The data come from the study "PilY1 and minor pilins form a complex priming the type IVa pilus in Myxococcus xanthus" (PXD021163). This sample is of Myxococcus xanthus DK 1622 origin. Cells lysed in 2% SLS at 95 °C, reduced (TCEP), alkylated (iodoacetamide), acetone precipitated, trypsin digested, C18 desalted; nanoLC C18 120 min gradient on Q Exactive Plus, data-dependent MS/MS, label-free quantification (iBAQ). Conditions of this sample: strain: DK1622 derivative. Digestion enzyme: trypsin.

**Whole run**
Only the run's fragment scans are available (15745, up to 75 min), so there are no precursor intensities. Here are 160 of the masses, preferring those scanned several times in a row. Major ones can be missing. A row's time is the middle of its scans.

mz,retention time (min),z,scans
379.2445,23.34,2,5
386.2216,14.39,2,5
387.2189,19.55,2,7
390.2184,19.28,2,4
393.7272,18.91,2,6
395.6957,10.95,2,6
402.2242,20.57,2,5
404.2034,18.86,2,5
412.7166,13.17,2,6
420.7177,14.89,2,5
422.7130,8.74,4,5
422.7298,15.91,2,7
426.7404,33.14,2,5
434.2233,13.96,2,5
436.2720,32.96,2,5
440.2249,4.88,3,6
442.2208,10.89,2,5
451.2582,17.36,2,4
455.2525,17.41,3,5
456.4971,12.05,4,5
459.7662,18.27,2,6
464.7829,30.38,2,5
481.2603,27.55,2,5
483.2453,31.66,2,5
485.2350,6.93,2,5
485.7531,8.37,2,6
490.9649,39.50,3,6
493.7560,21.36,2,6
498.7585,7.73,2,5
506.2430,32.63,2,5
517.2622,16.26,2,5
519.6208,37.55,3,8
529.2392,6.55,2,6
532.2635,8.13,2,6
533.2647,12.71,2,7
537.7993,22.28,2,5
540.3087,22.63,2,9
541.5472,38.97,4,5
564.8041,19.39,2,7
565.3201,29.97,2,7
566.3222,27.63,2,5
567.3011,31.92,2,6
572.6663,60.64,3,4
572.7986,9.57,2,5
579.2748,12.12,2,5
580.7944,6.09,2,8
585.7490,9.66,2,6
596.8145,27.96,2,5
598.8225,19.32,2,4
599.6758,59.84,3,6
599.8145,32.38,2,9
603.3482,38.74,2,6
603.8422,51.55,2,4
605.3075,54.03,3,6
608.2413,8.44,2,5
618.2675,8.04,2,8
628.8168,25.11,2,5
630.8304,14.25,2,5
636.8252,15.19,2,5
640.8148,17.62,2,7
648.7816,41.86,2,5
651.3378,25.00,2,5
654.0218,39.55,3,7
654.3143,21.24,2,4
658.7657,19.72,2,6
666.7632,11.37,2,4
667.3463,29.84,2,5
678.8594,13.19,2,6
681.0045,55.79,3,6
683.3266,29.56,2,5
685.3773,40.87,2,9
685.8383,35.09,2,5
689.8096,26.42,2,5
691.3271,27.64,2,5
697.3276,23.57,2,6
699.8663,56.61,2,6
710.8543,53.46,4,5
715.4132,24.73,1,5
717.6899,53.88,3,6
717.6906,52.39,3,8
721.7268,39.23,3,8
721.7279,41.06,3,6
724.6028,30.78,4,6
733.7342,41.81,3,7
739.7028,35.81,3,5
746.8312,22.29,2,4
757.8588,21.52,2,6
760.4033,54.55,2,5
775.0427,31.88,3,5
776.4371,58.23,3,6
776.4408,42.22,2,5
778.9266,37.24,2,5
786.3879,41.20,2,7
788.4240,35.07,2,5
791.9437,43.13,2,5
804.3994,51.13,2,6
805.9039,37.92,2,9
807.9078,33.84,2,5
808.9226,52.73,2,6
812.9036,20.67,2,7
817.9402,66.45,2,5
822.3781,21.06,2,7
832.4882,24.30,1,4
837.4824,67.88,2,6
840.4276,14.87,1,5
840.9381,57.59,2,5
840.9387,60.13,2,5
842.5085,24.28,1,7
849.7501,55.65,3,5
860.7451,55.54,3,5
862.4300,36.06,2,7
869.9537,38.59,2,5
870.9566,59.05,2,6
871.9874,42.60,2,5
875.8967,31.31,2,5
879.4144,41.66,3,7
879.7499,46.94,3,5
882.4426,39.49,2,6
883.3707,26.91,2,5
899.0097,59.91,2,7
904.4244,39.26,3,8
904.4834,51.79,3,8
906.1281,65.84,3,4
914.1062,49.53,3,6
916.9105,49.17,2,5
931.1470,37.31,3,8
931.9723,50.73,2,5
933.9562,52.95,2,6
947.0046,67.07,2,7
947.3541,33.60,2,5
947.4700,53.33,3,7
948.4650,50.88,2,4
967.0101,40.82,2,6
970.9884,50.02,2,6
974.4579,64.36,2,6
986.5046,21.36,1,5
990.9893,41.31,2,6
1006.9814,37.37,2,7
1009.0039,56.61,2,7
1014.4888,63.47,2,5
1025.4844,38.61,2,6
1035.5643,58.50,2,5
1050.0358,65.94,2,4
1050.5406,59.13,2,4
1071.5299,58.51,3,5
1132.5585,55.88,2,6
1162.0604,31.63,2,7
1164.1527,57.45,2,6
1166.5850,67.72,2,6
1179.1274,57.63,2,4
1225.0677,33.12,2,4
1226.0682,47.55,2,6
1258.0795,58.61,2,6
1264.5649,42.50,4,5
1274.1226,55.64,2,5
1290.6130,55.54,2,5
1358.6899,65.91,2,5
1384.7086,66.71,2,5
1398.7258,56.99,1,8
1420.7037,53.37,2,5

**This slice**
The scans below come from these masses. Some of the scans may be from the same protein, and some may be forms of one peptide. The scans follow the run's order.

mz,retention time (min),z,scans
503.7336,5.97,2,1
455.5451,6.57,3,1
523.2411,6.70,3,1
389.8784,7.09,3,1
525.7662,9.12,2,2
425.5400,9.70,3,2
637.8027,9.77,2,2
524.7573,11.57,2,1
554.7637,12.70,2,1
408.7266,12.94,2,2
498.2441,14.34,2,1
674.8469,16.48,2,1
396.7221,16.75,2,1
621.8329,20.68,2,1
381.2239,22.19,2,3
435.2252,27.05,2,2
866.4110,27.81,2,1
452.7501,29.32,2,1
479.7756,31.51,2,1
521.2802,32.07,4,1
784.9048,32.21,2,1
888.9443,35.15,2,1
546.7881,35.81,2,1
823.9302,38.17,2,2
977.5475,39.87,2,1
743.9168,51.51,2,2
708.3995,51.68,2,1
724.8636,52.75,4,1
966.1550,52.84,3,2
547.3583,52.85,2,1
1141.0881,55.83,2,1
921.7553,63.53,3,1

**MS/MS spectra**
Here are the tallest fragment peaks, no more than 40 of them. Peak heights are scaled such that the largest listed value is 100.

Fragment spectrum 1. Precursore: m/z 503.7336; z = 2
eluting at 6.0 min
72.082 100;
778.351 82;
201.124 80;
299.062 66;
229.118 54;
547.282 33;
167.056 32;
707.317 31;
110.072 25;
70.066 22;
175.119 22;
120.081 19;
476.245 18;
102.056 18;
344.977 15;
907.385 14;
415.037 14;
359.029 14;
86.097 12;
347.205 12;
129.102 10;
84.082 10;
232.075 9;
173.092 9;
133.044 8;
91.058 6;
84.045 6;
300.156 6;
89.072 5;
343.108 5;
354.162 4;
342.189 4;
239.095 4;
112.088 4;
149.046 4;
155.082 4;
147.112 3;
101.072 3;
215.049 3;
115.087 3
Candidate: VEAC(cam)AETAR
Estimated confidence: 0.99
Protein: Uncharacterized protein (MXAN_1366, Q1DCK0)
Ion assignments:
- 72.082: imm(V)
- 84.045: imm(E-H2O)
- 102.056: imm(E)
- 112.088: imm(R-NH3)
- 133.044: imm(C(cam))
- 155.082: internal TA-H2O
- 173.092: internal TA
- 175.119: y1
- 201.124: a2
- 229.118: b2
- 232.075: internal AC(cam)
- 300.156: b3
- 347.205: y3
- 354.162: y6++
- 476.245: y4
- 547.282: y5
- 707.317: y6
- 778.351: y7
- 907.385: y8

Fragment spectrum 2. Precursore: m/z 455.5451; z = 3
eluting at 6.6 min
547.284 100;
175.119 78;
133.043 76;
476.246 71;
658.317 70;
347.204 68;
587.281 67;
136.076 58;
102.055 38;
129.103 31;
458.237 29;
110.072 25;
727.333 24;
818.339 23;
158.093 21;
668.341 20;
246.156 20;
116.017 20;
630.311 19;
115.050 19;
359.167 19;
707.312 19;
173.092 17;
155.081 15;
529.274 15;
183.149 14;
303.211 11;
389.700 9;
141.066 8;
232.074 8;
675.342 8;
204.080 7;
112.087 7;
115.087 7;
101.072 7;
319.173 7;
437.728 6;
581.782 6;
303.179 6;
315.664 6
Relative to scan 1, this peptide measures about 358.16 Da heavier. Shared peaks include that scan's y1, y3, y4, y5 and y6. Moved by the same mass: that scan's b2 to 587.281 (b5 here), b3 to 658.317 (b6 here).
Candidate: SDRVEAC(cam)AETAR
Estimated confidence: 0.99
Protein: Uncharacterized protein (MXAN_1366, Q1DCK0)
Ion assignments:
- 102.055: imm(E)
- 112.087: imm(R-NH3)
- 133.043: imm(C(cam))
- 155.081: internal TA-H2O
- 158.093: y1-NH3
- 173.092: internal TA
- 175.119: y1
- 204.080: internal AC(cam)-CO
- 232.074: internal AC(cam)
- 246.156: y2
- 347.204: y3
- 359.167: b3
- 458.237: b4
- 476.246: y4
- 529.274: y5-H2O
- 547.284: y5
- 581.782: y10++
- 587.281: b5
- 658.317: b6
- 707.312: y6
- 818.339: b7

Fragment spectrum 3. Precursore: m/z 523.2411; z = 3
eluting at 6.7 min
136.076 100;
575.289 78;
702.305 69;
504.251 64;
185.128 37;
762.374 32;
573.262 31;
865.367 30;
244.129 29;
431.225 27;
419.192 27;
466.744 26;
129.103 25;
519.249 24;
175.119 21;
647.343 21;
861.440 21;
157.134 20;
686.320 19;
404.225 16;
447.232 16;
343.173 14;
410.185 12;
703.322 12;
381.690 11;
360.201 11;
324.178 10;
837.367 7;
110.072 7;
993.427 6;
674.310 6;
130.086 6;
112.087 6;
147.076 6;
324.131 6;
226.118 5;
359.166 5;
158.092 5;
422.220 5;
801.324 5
Candidate: SDRVDEYQAGSGQR
Estimated confidence: 0.99
Protein: Outer membrane protein, OMP85 family (MXAN_2323, Q1D9Y0)
Ion assignments:
- 112.087: imm(R-NH3)
- 136.076: imm(Y)
- 158.092: y1-NH3
- 175.119: y1
- 343.173: y3-NH3
- 359.166: b3
- 360.201: y3
- 447.232: y4
- 504.251: y5
- 573.262: b5
- 575.289: y6
- 674.310: a6
- 686.320: y7-NH3
- 702.305: b6
- 865.367: b7
- 993.427: b8

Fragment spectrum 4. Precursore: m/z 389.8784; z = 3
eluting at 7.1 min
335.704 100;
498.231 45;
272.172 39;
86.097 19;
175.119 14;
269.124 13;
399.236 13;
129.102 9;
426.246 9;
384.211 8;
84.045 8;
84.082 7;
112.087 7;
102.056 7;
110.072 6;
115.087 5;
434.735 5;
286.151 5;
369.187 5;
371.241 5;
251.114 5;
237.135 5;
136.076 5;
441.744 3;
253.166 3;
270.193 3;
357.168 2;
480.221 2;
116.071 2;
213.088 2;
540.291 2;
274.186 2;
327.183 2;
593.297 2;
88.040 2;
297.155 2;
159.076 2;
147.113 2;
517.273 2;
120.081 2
Candidate: ERPDLREPR
Estimated confidence: 0.99
Protein: Acyltransferase (MXAN_4028, Q1D566)
Ion assignments:
- 84.045: imm(E-H2O)
- 86.097: imm(L/I)
- 88.040: imm(D)
- 102.056: a1
- 112.087: imm(R-NH3)
- 175.119: y1
- 213.088: internal PD
- 269.124: b2-NH3
- 270.193: internal LR
- 272.172: y2
- 286.151: b2
- 297.155: b5-H2O++
- 335.704: y5++
- 369.187: internal RPD
- 384.211: b6++
- 399.236: internal LRE
- 441.744: y7++
- 480.221: b4-H2O
- 498.231: b4
- 540.291: y4-NH3

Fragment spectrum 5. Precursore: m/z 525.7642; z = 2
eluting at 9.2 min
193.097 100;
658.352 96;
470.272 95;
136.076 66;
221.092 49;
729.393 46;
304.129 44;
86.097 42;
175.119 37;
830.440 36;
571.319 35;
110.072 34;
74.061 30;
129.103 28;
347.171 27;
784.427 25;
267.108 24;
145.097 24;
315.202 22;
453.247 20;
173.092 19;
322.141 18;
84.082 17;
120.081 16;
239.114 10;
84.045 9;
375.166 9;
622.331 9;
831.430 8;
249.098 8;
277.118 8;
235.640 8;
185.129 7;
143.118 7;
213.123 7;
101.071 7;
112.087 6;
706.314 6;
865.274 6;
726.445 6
Candidate: GYTASTPPTR
Estimated confidence: 0.99
Protein: Lipoprotein (MXAN_0534, Q1DEX0)
Ion assignments:
- 74.061: imm(T)
- 112.087: imm(R-NH3)
- 136.076: imm(Y)
- 145.097: internal TA-CO
- 173.092: internal TA
- 175.119: y1
- 193.097: a2
- 221.092: b2
- 304.129: b3-H2O
- 322.141: b3
- 375.166: b4-H2O
- 453.247: y4-NH3
- 470.272: y4
- 571.319: y5
- 658.352: y6
- 729.393: y7
- 830.440: y8

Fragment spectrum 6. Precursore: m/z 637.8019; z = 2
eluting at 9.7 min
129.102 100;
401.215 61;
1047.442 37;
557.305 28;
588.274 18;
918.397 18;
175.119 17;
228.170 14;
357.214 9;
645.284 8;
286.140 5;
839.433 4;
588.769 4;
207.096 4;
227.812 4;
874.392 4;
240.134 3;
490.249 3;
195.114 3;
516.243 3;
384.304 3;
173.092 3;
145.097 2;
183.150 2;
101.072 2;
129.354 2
Candidate: VKEC(cam)IEDPER
Estimated confidence: 0.90
Protein: Dihydrolipoyllysine-residue succinyltransferase component of 2-oxoglutarate dehydrogenase complex (sucB, Q1CZK2)
Ion assignments:
- 175.119: y1
- 228.170: b2
- 357.214: b3
- 401.215: y3
- 516.243: y4
- 588.274: y9++
- 645.284: y5
- 874.392: b7
- 918.397: y7
- 1047.442: y8

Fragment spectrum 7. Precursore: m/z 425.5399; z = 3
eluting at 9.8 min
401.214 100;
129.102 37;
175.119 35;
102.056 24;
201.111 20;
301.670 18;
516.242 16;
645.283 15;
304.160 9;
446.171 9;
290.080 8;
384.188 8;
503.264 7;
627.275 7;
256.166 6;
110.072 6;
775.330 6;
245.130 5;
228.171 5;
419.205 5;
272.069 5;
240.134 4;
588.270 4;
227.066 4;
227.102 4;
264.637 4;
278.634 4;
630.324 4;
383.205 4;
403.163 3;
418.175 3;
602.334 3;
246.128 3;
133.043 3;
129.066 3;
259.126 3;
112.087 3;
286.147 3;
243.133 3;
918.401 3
Same neutral mass as scan 6, in a different charge state and at about the same time. The peaks in common include scan 6's b2, y1, y3, y4, y5, y7 and y9++.
Candidate: VKEC(cam)IEDPER
Estimated confidence: 0.99
Protein: Dihydrolipoyllysine-residue succinyltransferase component of 2-oxoglutarate dehydrogenase complex (sucB, Q1CZK2)
Ion assignments:
- 102.056: imm(E)
- 112.087: imm(R-NH3)
- 133.043: imm(C(cam))
- 175.119: y1
- 201.111: y3++
- 227.102: internal PE
- 228.171: b2
- 243.133: internal IE
- 259.126: b4++
- 272.069: internal EC(cam)-H2O
- 286.147: y2-H2O
- 290.080: internal EC(cam)
- 304.160: y2
- 383.205: y3-H2O
- 384.188: y3-NH3
- 401.214: y3
- 403.163: internal EC(cam)I
- 418.175: internal KEC(cam)
- 516.242: y4
- 588.270: y9++
- 602.334: a5
- 627.275: y5-H2O
- 630.324: b5
- 645.283: y5
- 918.401: y7

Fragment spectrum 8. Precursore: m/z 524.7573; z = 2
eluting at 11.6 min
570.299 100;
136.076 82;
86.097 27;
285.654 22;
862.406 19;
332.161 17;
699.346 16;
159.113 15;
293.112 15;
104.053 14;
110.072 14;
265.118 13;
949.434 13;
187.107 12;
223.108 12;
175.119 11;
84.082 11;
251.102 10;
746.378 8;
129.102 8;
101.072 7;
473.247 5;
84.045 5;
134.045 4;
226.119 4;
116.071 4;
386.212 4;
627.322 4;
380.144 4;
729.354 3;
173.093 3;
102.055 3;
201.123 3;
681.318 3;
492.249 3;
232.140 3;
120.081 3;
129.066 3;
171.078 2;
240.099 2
Candidate: VSYEPSGPGR
Estimated confidence: 0.99
Protein: Outer membrane protein, OMP85 family (MXAN_2323, Q1D9Y0)
Ion assignments:
- 84.045: imm(E-H2O)
- 102.055: imm(E)
- 136.076: imm(Y)
- 159.113: a2
- 175.119: y1
- 187.107: b2
- 223.108: internal SY-CO
- 232.140: y2
- 251.102: internal SY
- 265.118: internal YE-CO
- 285.654: y6++
- 293.112: internal YE
- 332.161: b3-H2O
- 380.144: internal SYE
- 386.212: y4
- 473.247: y5
- 570.299: y6
- 699.346: y7
- 862.406: y8
- 949.434: y9

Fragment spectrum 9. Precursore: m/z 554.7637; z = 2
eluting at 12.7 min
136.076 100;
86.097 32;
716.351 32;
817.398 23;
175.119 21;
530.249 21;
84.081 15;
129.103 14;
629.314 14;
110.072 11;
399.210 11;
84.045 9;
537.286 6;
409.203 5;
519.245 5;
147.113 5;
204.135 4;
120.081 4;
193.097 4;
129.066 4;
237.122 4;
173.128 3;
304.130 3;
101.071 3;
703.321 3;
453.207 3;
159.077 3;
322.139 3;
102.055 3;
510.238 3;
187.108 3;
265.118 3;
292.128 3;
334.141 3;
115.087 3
Candidate: AGYTSVMSHR
Estimated confidence: 0.99
Protein: Enolase (eno, Q1D401)
Ion assignments:
- 101.071: a2
- 110.072: imm(H)
- 129.066: b2
- 136.076: imm(Y)
- 175.119: y1
- 187.108: internal SV
- 237.122: internal YT-CO
- 265.118: internal YT
- 292.128: b3
- 304.130: internal GYT-H2O
- 322.139: internal GYT
- 399.210: y3
- 409.203: y7++
- 510.238: y9-H2O++
- 519.245: y9++
- 530.249: y4
- 629.314: y5
- 716.351: y6
- 817.398: y7

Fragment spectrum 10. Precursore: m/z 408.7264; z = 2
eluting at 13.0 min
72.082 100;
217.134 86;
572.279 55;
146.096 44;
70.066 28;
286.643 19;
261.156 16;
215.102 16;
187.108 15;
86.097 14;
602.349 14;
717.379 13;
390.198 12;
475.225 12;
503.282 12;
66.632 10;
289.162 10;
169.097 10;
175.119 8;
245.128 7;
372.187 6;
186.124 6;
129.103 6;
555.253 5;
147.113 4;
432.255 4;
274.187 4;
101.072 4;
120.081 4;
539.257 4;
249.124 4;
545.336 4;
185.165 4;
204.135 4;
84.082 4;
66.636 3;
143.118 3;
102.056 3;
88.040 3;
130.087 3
Candidate: VDVIEGGK
Estimated confidence: 0.99
Protein: prolyl oligopeptidase (pep, Q1DAS8)
Ion assignments:
- 72.082: imm(V)
- 84.082: imm(K-NH3)
- 86.097: imm(L/I)
- 88.040: imm(D)
- 102.056: imm(E)
- 129.103: y1-H2O
- 130.087: y1-NH3
- 147.113: y1
- 186.124: y2-H2O
- 187.108: a2
- 204.135: y2
- 215.102: b2
- 261.156: y3
- 372.187: y4-H2O
- 390.198: y4
- 503.282: y5
- 602.349: y6
- 717.379: y7

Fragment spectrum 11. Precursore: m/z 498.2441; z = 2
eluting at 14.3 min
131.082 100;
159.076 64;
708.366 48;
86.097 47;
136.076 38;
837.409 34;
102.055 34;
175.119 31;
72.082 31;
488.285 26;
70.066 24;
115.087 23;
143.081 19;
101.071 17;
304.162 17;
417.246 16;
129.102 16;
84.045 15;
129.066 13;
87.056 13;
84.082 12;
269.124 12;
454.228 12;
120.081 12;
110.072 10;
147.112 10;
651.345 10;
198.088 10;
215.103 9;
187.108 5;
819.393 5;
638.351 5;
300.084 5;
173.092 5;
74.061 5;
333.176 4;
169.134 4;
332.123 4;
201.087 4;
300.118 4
Candidate: SAEGYAIER
Estimated confidence: 0.99
Protein: Protein HflK (hflK, Q1D7J9)
Ion assignments:
- 84.045: imm(E-H2O)
- 86.097: imm(L/I)
- 102.055: imm(E)
- 131.082: a2
- 136.076: imm(Y)
- 159.076: b2
- 173.092: internal AE-CO
- 175.119: y1
- 201.087: internal AE
- 304.162: y2
- 417.246: y3
- 488.285: y4
- 651.345: y5
- 708.366: y6
- 819.393: y7-H2O
- 837.409: y7

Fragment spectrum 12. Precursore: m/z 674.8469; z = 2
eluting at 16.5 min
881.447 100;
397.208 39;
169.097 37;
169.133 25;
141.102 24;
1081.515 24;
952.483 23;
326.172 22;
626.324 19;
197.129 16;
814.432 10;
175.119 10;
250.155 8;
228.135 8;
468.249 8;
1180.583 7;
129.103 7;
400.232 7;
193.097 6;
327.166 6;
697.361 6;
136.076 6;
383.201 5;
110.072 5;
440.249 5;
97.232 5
Candidate: APVEAPSAPEPQR
Estimated confidence: 0.99
Protein: Translation initiation factor IF-2 (infB, Q1DAM6)
Ion assignments:
- 141.102: a2
- 169.097: b2
- 169.133: internal PV-CO
- 175.119: y1
- 197.129: internal PV
- 250.155: b3-H2O
- 326.172: internal PVE
- 327.166: internal APSA
- 383.201: y3-NH3
- 397.208: b4
- 400.232: y3
- 440.249: a5
- 468.249: b5
- 626.324: y5
- 697.361: y6
- 881.447: y8
- 952.483: y9
- 1180.583: y11

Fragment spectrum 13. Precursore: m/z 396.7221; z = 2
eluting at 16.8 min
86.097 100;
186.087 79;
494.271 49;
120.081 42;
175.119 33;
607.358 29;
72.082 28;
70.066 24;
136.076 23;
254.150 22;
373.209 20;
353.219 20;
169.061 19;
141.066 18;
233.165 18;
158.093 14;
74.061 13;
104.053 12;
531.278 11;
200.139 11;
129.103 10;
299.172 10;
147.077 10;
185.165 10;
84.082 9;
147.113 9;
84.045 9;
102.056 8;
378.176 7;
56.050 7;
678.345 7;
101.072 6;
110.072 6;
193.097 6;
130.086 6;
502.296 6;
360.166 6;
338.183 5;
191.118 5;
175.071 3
Candidate: ANLVGYR
Estimated confidence: 0.98
Protein: Imelysin-like domain-containing protein (MXAN_5025, Q1D2E3)
Ion assignments:
- 72.082: imm(V)
- 86.097: imm(L/I)
- 136.076: imm(Y)
- 158.093: a2
- 169.061: b2-NH3
- 175.119: y1
- 186.087: b2
- 299.172: b3
- 338.183: y2
- 378.176: y3-NH3
- 494.271: y4
- 607.358: y5

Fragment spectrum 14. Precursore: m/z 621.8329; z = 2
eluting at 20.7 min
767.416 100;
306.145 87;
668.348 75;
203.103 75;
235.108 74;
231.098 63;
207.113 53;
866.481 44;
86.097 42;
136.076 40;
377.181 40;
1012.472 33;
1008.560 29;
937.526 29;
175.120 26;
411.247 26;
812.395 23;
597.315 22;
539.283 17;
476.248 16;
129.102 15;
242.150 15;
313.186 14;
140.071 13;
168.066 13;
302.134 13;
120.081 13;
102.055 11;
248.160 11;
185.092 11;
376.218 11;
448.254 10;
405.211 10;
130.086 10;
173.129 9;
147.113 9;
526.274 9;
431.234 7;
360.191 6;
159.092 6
Candidate: AYAAVVAADVHR
Estimated confidence: 0.99
Protein: Imelysin-like domain-containing protein (MXAN_5025, Q1D2E3)
Ion assignments:
- 136.076: imm(Y)
- 175.120: y1
- 207.113: a2
- 235.108: b2
- 242.150: internal AAV
- 306.145: b3
- 377.181: b4
- 405.211: internal YAAV
- 411.247: y3
- 448.254: a5
- 476.248: b5
- 526.274: y4
- 597.315: y5
- 668.348: y6
- 767.416: y7
- 866.481: y8
- 937.526: y9
- 1008.560: y10
Probable second peptide in the scan: TEAESWYQTK, charge 2, m/z 621.79; its peaks: y1 147.113, b2 231.098, y2 248.160, b3 302.134, y3 376.218, y4 539.283, y6 812.395, y8 1012.472

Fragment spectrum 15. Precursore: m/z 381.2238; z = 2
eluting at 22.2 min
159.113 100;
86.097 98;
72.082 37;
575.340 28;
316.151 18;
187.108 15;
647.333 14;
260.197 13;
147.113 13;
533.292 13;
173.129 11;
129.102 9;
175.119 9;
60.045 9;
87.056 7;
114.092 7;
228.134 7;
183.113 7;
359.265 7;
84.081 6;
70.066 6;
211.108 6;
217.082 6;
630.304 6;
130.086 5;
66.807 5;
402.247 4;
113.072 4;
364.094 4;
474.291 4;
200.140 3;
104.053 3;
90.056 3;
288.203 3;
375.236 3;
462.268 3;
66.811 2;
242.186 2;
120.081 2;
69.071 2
Candidate: SVTDVLK
Estimated confidence: 0.99
Protein: Imelysin-like domain-containing protein (MXAN_5025, Q1D2E3)
Ion assignments:
- 60.045: a1
- 72.082: imm(V)
- 84.081: imm(K-NH3)
- 86.097: imm(L/I)
- 129.102: y1-H2O
- 130.086: y1-NH3
- 147.113: y1
- 159.113: a2
- 187.108: b2
- 217.082: internal TD
- 242.186: y2-H2O
- 260.197: y2
- 316.151: internal VTD
- 359.265: y3
- 474.291: y4
- 575.340: y5

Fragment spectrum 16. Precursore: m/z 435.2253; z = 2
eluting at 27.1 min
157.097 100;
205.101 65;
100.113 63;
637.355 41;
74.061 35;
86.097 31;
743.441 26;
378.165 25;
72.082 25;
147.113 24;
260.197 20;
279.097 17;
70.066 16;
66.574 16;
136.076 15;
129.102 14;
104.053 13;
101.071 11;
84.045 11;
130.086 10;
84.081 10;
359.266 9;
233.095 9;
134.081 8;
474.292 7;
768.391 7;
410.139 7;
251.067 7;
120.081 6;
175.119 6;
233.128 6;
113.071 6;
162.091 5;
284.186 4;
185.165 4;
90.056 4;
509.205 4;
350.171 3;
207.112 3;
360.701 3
Candidate: TMYDVIK
Estimated confidence: 0.99
Protein: Imelysin-like domain-containing protein (MXAN_5025, Q1D2E3)
Ion assignments:
- 72.082: imm(V)
- 74.061: a1
- 84.081: imm(K-NH3)
- 86.097: imm(L/I)
- 104.053: imm(M)
- 129.102: y1-H2O
- 130.086: y1-NH3
- 136.076: imm(Y)
- 147.113: y1
- 205.101: a2
- 233.095: b2
- 260.197: y2
- 279.097: internal YD
- 359.266: y3
- 378.165: internal YDV
- 410.139: internal MYD
- 474.292: y4
- 509.205: internal MYDV
- 637.355: y5
- 768.391: y6

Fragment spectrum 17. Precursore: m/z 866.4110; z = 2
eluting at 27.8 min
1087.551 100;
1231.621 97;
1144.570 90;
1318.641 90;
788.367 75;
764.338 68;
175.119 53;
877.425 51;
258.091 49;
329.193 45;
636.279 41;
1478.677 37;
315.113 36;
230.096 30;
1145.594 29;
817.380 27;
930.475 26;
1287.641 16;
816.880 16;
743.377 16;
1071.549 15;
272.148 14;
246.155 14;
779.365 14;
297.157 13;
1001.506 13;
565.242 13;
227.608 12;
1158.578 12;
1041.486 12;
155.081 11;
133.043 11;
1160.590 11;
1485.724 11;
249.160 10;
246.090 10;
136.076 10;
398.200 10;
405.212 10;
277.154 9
Candidate: VGPC(cam)SSGPILQAC(cam)TER
Estimated confidence: 0.99
Protein: Lipoprotein (MXAN_5632, Q1D0Q2)
Ion assignments:
- 133.043: imm(C(cam))
- 155.081: internal GP
- 175.119: y1
- 230.096: internal PC(cam)-CO
- 258.091: internal PC(cam)
- 315.113: internal GPC(cam)
- 405.212: y3
- 565.242: y4
- 636.279: y5
- 764.338: y6
- 779.365: y14-H2O++
- 788.367: y14++
- 816.880: y15++
- 817.380: y15++ isotope
- 877.425: y7
- 1087.551: y9
- 1144.570: y10
- 1231.621: y11
- 1318.641: y12
- 1478.677: y13

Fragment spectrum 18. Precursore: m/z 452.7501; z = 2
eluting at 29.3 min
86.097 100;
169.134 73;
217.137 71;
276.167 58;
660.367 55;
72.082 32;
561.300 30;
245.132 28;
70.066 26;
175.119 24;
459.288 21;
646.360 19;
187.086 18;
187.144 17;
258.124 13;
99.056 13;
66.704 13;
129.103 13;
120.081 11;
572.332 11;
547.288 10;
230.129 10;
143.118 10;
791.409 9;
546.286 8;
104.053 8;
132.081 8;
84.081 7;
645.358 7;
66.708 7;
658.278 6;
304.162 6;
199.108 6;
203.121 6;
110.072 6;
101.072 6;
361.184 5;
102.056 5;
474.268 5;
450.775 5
Candidate: LMVGIDTR
Estimated confidence: 0.99
Protein: Outer membrane protein, OMP85 family (MXAN_2323, Q1D9Y0)
Ion assignments:
- 72.082: imm(V)
- 86.097: imm(L/I)
- 104.053: imm(M)
- 175.119: y1
- 217.137: a2
- 245.132: b2
- 276.167: y2
- 561.300: y5
- 660.367: y6
- 791.409: y7

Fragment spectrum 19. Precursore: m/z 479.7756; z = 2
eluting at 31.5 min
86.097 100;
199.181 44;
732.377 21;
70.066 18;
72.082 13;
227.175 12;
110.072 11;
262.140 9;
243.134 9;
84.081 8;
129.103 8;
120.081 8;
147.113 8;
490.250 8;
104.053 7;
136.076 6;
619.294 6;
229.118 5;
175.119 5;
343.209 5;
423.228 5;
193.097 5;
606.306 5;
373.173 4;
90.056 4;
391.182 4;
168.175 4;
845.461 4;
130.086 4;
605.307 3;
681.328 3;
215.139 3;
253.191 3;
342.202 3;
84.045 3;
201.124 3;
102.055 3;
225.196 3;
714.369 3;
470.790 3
Candidate: LILEVEDK
Estimated confidence: 0.99
Protein: Outer membrane protein, OMP85 family (MXAN_2323, Q1D9Y0)
Ion assignments:
- 72.082: imm(V)
- 84.045: imm(E-H2O)
- 84.081: imm(K-NH3)
- 86.097: imm(L/I)
- 102.055: imm(E)
- 129.103: y1-H2O
- 130.086: y1-NH3
- 147.113: y1
- 199.181: a2
- 201.124: internal EV-CO
- 215.139: internal LE-CO
- 227.175: b2
- 229.118: internal EV
- 243.134: internal LE
- 262.140: y2
- 342.202: internal LEV
- 373.173: y3-H2O
- 391.182: y3
- 490.250: y4
- 619.294: y5
- 714.369: y6-H2O
- 732.377: y6
- 845.461: y7

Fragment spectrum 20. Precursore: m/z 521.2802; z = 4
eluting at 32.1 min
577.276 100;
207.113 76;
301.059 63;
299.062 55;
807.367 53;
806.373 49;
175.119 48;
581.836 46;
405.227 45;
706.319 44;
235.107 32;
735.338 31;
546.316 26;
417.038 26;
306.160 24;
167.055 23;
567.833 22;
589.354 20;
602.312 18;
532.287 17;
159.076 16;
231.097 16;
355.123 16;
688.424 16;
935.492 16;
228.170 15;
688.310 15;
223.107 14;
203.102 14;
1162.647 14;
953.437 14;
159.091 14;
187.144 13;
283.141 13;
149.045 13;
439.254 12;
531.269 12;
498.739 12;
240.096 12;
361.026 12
Candidate: VKVEVVHSGVGAITEGDVMR
Estimated confidence: 0.90
Protein: Translation initiation factor IF-2 (infB, Q1DAM6)
Ion assignments:
- 175.119: y1
- 203.102: internal TE-CO
- 228.170: b2
- 231.097: internal TE
- 306.160: y2
- 405.227: y3
- 439.254: b4-NH3
- 546.316: b11++
- 577.276: y5
- 581.836: b12++
- 688.310: y6-H2O
- 706.319: y6
- 807.367: y7
- 1162.647: b12

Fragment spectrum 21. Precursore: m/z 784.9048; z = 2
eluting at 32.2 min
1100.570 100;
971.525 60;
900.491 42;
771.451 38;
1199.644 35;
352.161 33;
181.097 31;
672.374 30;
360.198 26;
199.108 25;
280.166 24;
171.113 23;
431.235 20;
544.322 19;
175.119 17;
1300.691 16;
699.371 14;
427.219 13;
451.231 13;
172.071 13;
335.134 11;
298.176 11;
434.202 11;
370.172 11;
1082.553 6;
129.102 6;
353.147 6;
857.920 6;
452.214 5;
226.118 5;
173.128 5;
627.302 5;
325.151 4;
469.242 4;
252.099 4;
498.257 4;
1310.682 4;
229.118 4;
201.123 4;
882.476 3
Candidate: GNPTVEAEVQLAGGAR
Estimated confidence: 0.99
Protein: Enolase (eno, Q1D401)
Ion assignments:
- 171.113: internal PT-CO
- 172.071: b2
- 173.128: internal TV-CO
- 175.119: y1
- 181.097: internal PT-H2O
- 199.108: internal PT
- 201.123: internal TV
- 229.118: internal VE
- 252.099: b3-NH3
- 280.166: internal PTV-H2O
- 298.176: internal PTV
- 352.161: b4-H2O
- 353.147: b4-NH3
- 360.198: y4
- 370.172: b4
- 427.219: internal PTVE
- 431.235: y5
- 451.231: b5-H2O
- 452.214: b5-NH3
- 469.242: b5
- 498.257: internal PTVEA
- 544.322: y6
- 627.302: internal PTVEAE
- 672.374: y7
- 699.371: y14++
- 771.451: y8
- 882.476: y9-H2O
- 900.491: y9
- 971.525: y10
- 1082.553: y11-H2O
- 1100.570: y11
- 1199.644: y12
- 1300.691: y13

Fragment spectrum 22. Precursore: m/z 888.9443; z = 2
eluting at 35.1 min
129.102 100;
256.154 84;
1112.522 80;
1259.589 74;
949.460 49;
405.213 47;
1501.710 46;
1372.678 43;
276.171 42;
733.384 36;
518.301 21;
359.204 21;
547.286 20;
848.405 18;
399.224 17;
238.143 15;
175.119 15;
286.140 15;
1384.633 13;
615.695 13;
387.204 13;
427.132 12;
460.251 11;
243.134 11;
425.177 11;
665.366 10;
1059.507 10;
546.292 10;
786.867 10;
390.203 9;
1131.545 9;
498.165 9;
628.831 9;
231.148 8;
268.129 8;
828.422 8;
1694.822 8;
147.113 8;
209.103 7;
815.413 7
Candidate: FKELFYTDSVSTPSR
Estimated confidence: 0.99
Protein: prolyl oligopeptidase (pep, Q1DAS8)
Ion assignments:
- 175.119: y1
- 243.134: internal EL
- 268.129: internal STP-H2O
- 276.171: b2
- 286.140: internal STP
- 359.204: y3
- 387.204: b3-H2O
- 390.203: internal ELF
- 405.213: b3
- 460.251: y4
- 518.301: b4
- 547.286: y5
- 665.366: b5
- 733.384: y7
- 815.413: y14++
- 828.422: b6
- 848.405: y8
- 949.460: y9
- 1112.522: y10
- 1131.545: b9
- 1259.589: y11
- 1372.678: y12
- 1501.710: y13

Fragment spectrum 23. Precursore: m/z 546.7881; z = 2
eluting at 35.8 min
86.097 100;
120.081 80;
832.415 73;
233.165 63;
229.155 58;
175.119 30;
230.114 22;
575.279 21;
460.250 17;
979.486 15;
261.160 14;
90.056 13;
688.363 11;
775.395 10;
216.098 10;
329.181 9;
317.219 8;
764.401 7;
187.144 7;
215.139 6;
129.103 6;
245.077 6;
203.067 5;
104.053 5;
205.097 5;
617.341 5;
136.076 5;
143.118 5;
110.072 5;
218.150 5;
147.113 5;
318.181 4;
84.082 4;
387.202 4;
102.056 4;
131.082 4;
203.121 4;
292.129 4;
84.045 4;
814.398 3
Candidate: LFGSIDAVDR
Estimated confidence: 0.99
Protein: NADH-quinone oxidoreductase subunit C (nuoC, Q1D8S6)
Ion assignments:
- 86.097: imm(L/I)
- 120.081: imm(F)
- 175.119: y1
- 205.097: internal FG
- 233.165: a2
- 261.160: b2
- 292.129: internal FGS
- 318.181: b3
- 387.202: b4-H2O
- 460.250: y4
- 575.279: y5
- 688.363: y6
- 775.395: y7
- 814.398: y8-H2O
- 832.415: y8
- 979.486: y9

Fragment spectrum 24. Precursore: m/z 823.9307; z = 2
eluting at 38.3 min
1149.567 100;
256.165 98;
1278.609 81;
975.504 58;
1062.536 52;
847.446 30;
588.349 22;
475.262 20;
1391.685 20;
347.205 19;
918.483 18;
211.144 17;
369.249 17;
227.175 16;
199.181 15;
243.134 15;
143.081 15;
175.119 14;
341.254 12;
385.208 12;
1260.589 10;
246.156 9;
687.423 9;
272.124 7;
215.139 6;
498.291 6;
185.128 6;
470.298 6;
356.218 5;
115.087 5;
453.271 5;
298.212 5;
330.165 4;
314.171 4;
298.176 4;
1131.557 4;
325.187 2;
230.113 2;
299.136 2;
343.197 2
Candidate: AALLESSGAC(cam)VLQTAR
Estimated confidence: 0.99
Protein: Imelysin-like domain-containing protein (MXAN_5025, Q1D2E3)
Ion assignments:
- 115.087: a2
- 143.081: b2
- 175.119: y1
- 185.128: internal AL
- 199.181: internal LL-CO
- 215.139: internal LE-CO
- 227.175: internal LL
- 230.113: internal QT
- 243.134: internal LE
- 246.156: y2
- 256.165: b3
- 298.212: internal ALL
- 325.187: internal LQT-H2O
- 330.165: internal LES
- 341.254: a4
- 343.197: internal LQT
- 347.205: y3
- 356.218: internal LLE
- 369.249: b4
- 470.298: a5
- 475.262: y4
- 498.291: b5
- 588.349: y5
- 847.446: y7
- 918.483: y8
- 975.504: y9
- 1062.536: y10
- 1131.557: y11-H2O
- 1149.567: y11
- 1260.589: y12-H2O
- 1278.609: y12
- 1391.685: y13

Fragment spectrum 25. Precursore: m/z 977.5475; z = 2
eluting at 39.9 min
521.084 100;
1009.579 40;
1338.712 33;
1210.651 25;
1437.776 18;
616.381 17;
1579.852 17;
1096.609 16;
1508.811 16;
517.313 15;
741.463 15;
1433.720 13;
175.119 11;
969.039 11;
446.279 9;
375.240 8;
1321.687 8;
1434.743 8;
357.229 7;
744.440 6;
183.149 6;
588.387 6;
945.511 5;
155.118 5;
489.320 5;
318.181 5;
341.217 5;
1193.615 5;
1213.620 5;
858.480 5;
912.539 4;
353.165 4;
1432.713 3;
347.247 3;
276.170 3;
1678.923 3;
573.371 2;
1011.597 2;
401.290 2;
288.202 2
Candidate: KFVAAVQNSPGNPATALLR
Estimated confidence: 0.99
Protein: prolyl oligopeptidase (pep, Q1DAS8)
Ion assignments:
- 175.119: y1
- 276.170: b2
- 288.202: y2
- 318.181: internal FVA
- 341.217: internal VAAV
- 347.247: a3
- 357.229: b3-H2O
- 375.240: b3
- 401.290: y3
- 446.279: b4
- 489.320: a5
- 517.313: b5
- 573.371: y5
- 588.387: a6
- 616.381: b6
- 741.463: y7
- 744.440: b7
- 858.480: b8
- 945.511: b9
- 969.039: p-NH3++
- 1009.579: y10
- 1096.609: y11
- 1193.615: y12-NH3
- 1210.651: y12
- 1213.620: b12
- 1321.687: y13-NH3
- 1338.712: y13
- 1437.776: y14
- 1508.811: y15
- 1579.852: y16
- 1678.923: y17

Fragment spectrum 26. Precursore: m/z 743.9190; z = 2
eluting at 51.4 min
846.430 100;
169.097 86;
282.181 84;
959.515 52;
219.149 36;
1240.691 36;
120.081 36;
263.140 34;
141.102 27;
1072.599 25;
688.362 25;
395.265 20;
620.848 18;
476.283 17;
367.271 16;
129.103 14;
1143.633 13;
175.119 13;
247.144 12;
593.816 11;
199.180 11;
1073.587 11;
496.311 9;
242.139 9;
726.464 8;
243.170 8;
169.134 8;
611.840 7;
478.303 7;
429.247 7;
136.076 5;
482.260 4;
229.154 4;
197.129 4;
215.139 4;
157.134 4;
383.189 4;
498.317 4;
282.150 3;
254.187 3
Candidate: FVPALLTGPDTSLR
Estimated confidence: 0.99
Protein: Outer membrane protein beta-barrel domain-containing protein (MXAN_6583, Q1CY19)
Ion assignments:
- 120.081: imm(F)
- 141.102: internal PA-CO
- 169.097: internal PA
- 169.134: internal VP-CO
- 175.119: y1
- 197.129: internal VP
- 215.139: internal LT
- 219.149: a2
- 247.144: b2
- 282.181: internal PAL
- 395.265: internal PALL
- 476.283: y4
- 496.311: internal PALLT
- 611.840: y12-H2O++
- 620.848: y12++
- 688.362: y6
- 846.430: y8
- 959.515: y9
- 1072.599: y10
- 1143.633: y11
- 1240.691: y12

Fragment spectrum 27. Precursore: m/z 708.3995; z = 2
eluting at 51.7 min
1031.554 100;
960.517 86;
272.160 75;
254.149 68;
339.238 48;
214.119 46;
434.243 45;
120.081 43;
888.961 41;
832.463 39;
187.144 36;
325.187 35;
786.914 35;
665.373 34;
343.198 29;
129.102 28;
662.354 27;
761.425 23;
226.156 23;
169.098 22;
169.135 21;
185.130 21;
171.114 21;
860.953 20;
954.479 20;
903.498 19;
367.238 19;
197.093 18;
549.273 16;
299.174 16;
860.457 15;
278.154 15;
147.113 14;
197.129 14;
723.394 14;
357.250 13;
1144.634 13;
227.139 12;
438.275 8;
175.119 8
Candidate: LGTIAGAAVLDGVMK
Estimated confidence: 0.99
Protein: Translation initiation factor IF-2 (infB, Q1DAM6)
Ion assignments:
- 129.102: y1-H2O
- 147.113: y1
- 171.114: b2
- 185.130: internal IA
- 254.149: b3-H2O
- 272.160: b3
- 278.154: y2
- 299.174: internal GAAV
- 343.198: internal GTIA
- 367.238: b4-H2O
- 434.243: y4
- 438.275: b5-H2O
- 549.273: y5
- 662.354: y6
- 761.425: y7
- 832.463: y8
- 903.498: y9
- 960.517: y10
- 1031.554: y11
- 1144.634: y12

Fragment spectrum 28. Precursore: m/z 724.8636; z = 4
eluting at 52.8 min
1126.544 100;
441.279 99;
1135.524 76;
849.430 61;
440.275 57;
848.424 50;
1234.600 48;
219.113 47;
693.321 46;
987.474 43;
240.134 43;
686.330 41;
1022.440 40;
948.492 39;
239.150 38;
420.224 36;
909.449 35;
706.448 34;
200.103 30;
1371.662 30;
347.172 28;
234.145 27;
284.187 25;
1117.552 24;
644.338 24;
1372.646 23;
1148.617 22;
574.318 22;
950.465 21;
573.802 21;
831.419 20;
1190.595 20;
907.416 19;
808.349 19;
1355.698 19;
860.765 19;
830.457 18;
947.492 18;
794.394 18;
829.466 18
Candidate: VAFAQKPNAADEAVLHVIDVDSGEWSK
Estimated confidence: 0.90
Protein: prolyl oligopeptidase (pep, Q1DAS8)
Ion assignments:
- 234.145: y2
- 347.172: internal FAQ
- 420.224: y3
- 686.330: y12++
- 693.321: y6
- 808.349: y7
- 907.416: y8
- 909.449: y25+++
- 1022.440: y9
- 1117.552: y21-H2O++
- 1126.544: y21++
- 1135.524: y10
- 1190.595: y22++
- 1234.600: y11
- 1371.662: y12

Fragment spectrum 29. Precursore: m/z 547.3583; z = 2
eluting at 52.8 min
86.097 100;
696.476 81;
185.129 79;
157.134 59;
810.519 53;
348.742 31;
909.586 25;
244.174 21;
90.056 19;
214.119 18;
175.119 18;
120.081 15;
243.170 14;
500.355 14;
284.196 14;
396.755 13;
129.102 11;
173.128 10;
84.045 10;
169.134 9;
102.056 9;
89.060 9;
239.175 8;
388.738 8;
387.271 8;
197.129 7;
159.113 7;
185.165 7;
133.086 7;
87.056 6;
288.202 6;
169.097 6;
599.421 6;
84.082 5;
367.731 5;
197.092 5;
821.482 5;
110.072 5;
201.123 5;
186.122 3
Candidate: ALVNPVLVLR
Estimated confidence: 0.99
Protein: Lipoprotein (MXAN_0534, Q1DEX0)
Ion assignments:
- 86.097: imm(L/I)
- 87.056: imm(N)
- 157.134: a2
- 169.134: internal PV-CO
- 175.119: y1
- 185.129: b2
- 186.122: internal VN-CO
- 197.129: internal PV
- 214.119: internal VN
- 284.196: b3
- 288.202: y2
- 348.742: y6++
- 387.271: y3
- 500.355: y4
- 599.421: y5
- 696.476: y6
- 810.519: y7
- 909.586: y8

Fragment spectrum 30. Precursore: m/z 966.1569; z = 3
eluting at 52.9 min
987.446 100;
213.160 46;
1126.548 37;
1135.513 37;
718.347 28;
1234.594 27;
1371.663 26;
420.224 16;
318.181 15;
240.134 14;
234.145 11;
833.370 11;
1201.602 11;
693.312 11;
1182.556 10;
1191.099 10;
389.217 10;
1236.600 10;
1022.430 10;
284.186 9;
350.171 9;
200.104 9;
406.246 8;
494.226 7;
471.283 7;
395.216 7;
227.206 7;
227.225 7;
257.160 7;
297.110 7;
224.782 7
Same neutral mass as scan 28, at another charge and at about the same time. The peaks in common include scan 28's y2, y3, y6, y9, y10, y11, y12 and y21++.
Candidate: VAFAQKPNAADEAVLHVIDVDSGEWSK
Estimated confidence: 0.90
Protein: prolyl oligopeptidase (pep, Q1DAS8)
Ion assignments:
- 234.145: y2
- 318.181: b3
- 389.217: b4
- 420.224: y3
- 693.312: y6
- 1022.430: y9
- 1126.548: y21++
- 1135.513: y10
- 1234.594: y11
- 1371.663: y12

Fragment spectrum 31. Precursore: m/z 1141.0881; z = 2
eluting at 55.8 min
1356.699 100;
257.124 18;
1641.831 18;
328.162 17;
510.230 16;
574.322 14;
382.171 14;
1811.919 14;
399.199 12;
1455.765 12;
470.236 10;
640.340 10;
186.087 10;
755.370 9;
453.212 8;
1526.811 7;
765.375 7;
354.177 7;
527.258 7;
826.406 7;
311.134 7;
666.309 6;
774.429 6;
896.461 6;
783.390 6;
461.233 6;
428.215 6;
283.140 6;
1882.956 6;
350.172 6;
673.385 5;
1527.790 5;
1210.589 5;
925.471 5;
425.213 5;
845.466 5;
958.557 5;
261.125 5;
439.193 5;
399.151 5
Candidate: NAAAAAGIDAVPGEDLATVLAQDK
Estimated confidence: 0.99
Protein: Imelysin-like domain-containing protein (MXAN_5025, Q1D2E3)
Ion assignments:
- 186.087: b2
- 257.124: b3
- 311.134: b4-NH3
- 328.162: b4
- 382.171: b5-NH3
- 399.151: internal PGED
- 399.199: b5
- 428.215: internal LAQD
- 453.212: b6-NH3
- 461.233: y4
- 470.236: b6
- 510.230: b7-NH3
- 527.258: b7
- 574.322: y5
- 640.340: b8
- 673.385: y6
- 755.370: b9
- 774.429: y7
- 826.406: b10
- 845.466: y8
- 925.471: b11
- 958.557: y9
- 1356.699: y13
- 1455.765: y14
- 1526.811: y15
- 1641.831: y16
- 1811.919: y18
- 1882.956: y19

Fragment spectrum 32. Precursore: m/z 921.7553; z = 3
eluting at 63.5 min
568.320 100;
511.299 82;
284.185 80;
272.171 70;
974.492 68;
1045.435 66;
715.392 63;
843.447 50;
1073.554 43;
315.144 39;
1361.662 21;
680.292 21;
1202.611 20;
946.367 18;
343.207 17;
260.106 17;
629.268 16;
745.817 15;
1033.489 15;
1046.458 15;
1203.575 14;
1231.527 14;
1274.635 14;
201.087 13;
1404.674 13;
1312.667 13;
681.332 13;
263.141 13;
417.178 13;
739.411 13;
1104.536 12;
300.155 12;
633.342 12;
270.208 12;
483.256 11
Candidate: EAYHQAMDVWQMAEVMQFGPAAPR
Estimated confidence: 0.99
Protein: Imelysin-like domain-containing protein (MXAN_5025, Q1D2E3)
Ion assignments:
- 201.087: b2
- 260.106: internal QM
- 272.171: y2
- 300.155: internal AEV
- 315.144: internal WQ
- 343.207: y3
- 417.178: internal AMDV
- 511.299: y5
- 568.320: y6
- 629.268: b5
- 680.292: b11++
- 715.392: y7
- 745.817: b12++
- 843.447: y8
- 946.367: b8
- 974.492: y9
- 1045.435: b9
- 1073.554: y10
- 1202.611: y11
- 1231.527: b10
- 1404.674: y13

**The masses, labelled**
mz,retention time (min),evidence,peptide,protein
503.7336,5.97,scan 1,VEAC(cam)AETAR,Uncharacterized protein (Q1DCK0)
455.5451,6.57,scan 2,SDRVEAC(cam)AETAR,Uncharacterized protein (Q1DCK0)
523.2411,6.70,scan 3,SDRVDEYQAGSGQR,"Outer membrane protein, OMP85 family (Q1D9Y0)"
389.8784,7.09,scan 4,ERPDLREPR,Acyltransferase (Q1D566)
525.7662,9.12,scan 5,GYTASTPPTR,Lipoprotein (Q1DEX0)
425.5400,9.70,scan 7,VKEC(cam)IEDPER,sucB
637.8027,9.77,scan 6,VKEC(cam)IEDPER,sucB
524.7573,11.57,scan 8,VSYEPSGPGR,"Outer membrane protein, OMP85 family (Q1D9Y0)"
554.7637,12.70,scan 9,AGYTSVMSHR,eno
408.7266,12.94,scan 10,VDVIEGGK,pep
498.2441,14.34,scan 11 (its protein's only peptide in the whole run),SAEGYAIER,hflK (rests on one peptide)
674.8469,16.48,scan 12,APVEAPSAPEPQR,infB
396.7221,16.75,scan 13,ANLVGYR,Imelysin-like domain-containing protein (Q1D2E3)
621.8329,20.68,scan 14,AYAAVVAADVHR,Imelysin-like domain-containing protein (Q1D2E3)
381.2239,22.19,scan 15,SVTDVLK,Imelysin-like domain-containing protein (Q1D2E3)
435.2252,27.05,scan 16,TMYDVIK,Imelysin-like domain-containing protein (Q1D2E3)
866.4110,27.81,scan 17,VGPC(cam)SSGPILQAC(cam)TER,Lipoprotein (Q1D0Q2)
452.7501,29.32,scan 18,LMVGIDTR,"Outer membrane protein, OMP85 family (Q1D9Y0)"
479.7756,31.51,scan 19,LILEVEDK,"Outer membrane protein, OMP85 family (Q1D9Y0)"
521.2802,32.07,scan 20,VKVEVVHSGVGAITEGDVMR,infB
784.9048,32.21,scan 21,GNPTVEAEVQLAGGAR,eno
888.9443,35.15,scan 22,FKELFYTDSVSTPSR,pep
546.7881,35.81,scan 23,LFGSIDAVDR,nuoC
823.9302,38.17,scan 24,AALLESSGAC(cam)VLQTAR,Imelysin-like domain-containing protein (Q1D2E3)
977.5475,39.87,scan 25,KFVAAVQNSPGNPATALLR,pep
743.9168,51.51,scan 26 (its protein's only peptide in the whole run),FVPALLTGPDTSLR,Outer membrane protein beta-barrel domain-containing protein (Q1CY19) (rests on one peptide)
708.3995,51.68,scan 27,LGTIAGAAVLDGVMK,infB
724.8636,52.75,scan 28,VAFAQKPNAADEAVLHVIDVDSGEWSK,pep
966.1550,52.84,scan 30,VAFAQKPNAADEAVLHVIDVDSGEWSK,pep
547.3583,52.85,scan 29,ALVNPVLVLR,Lipoprotein (Q1DEX0)
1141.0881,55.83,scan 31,NAAAAAGIDAVPGEDLATVLAQDK,Imelysin-like domain-containing protein (Q1D2E3)
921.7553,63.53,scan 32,EAYHQAMDVWQMAEVMQFGPAAPR,Imelysin-like domain-containing protein (Q1D2E3)

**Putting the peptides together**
- Scans 1 and 2: 2 peptides of Uncharacterized protein (MXAN_1366, Q1DCK0). These scans cover residues 46-57 of its 165 residues.
- Scans 3, 8, 18 and 19: 4 peptides of Outer membrane protein, OMP85 family (MXAN_2323, Q1D9Y0). These scans cover residues 114-123, 126-133, 205-218 and 285-292 of its 487 residues.
- Scans 5 and 29: 2 peptides of Lipoprotein (MXAN_0534, Q1DEX0). These scans cover residues 446-465 of its 507 residues.
- Scans 9 and 21: 2 peptides of Enolase (eno, Q1D401). These scans cover residues 17-32 and 359-368 of its 432 residues.
- Scans 10, 22, 25, 28 and 30: 4 peptides of prolyl oligopeptidase (pep, Q1DAS8). These scans cover residues 63-77, 135-169 and 626-644 of its 689 residues.
- Scans 12, 20 and 27: 3 peptides of Translation initiation factor IF-2 (infB, Q1DAM6). These scans cover residues 129-141, 898-917 and 991-1005 of its 1072 residues.
- Scans 13, 14, 15, 16, 24, 31 and 32: 7 peptides of Imelysin-like domain-containing protein (MXAN_5025, Q1D2E3). These scans cover residues 80-95, 125-148, 237-248, 336-342, 377-400 and 405-418 of its 438 residues.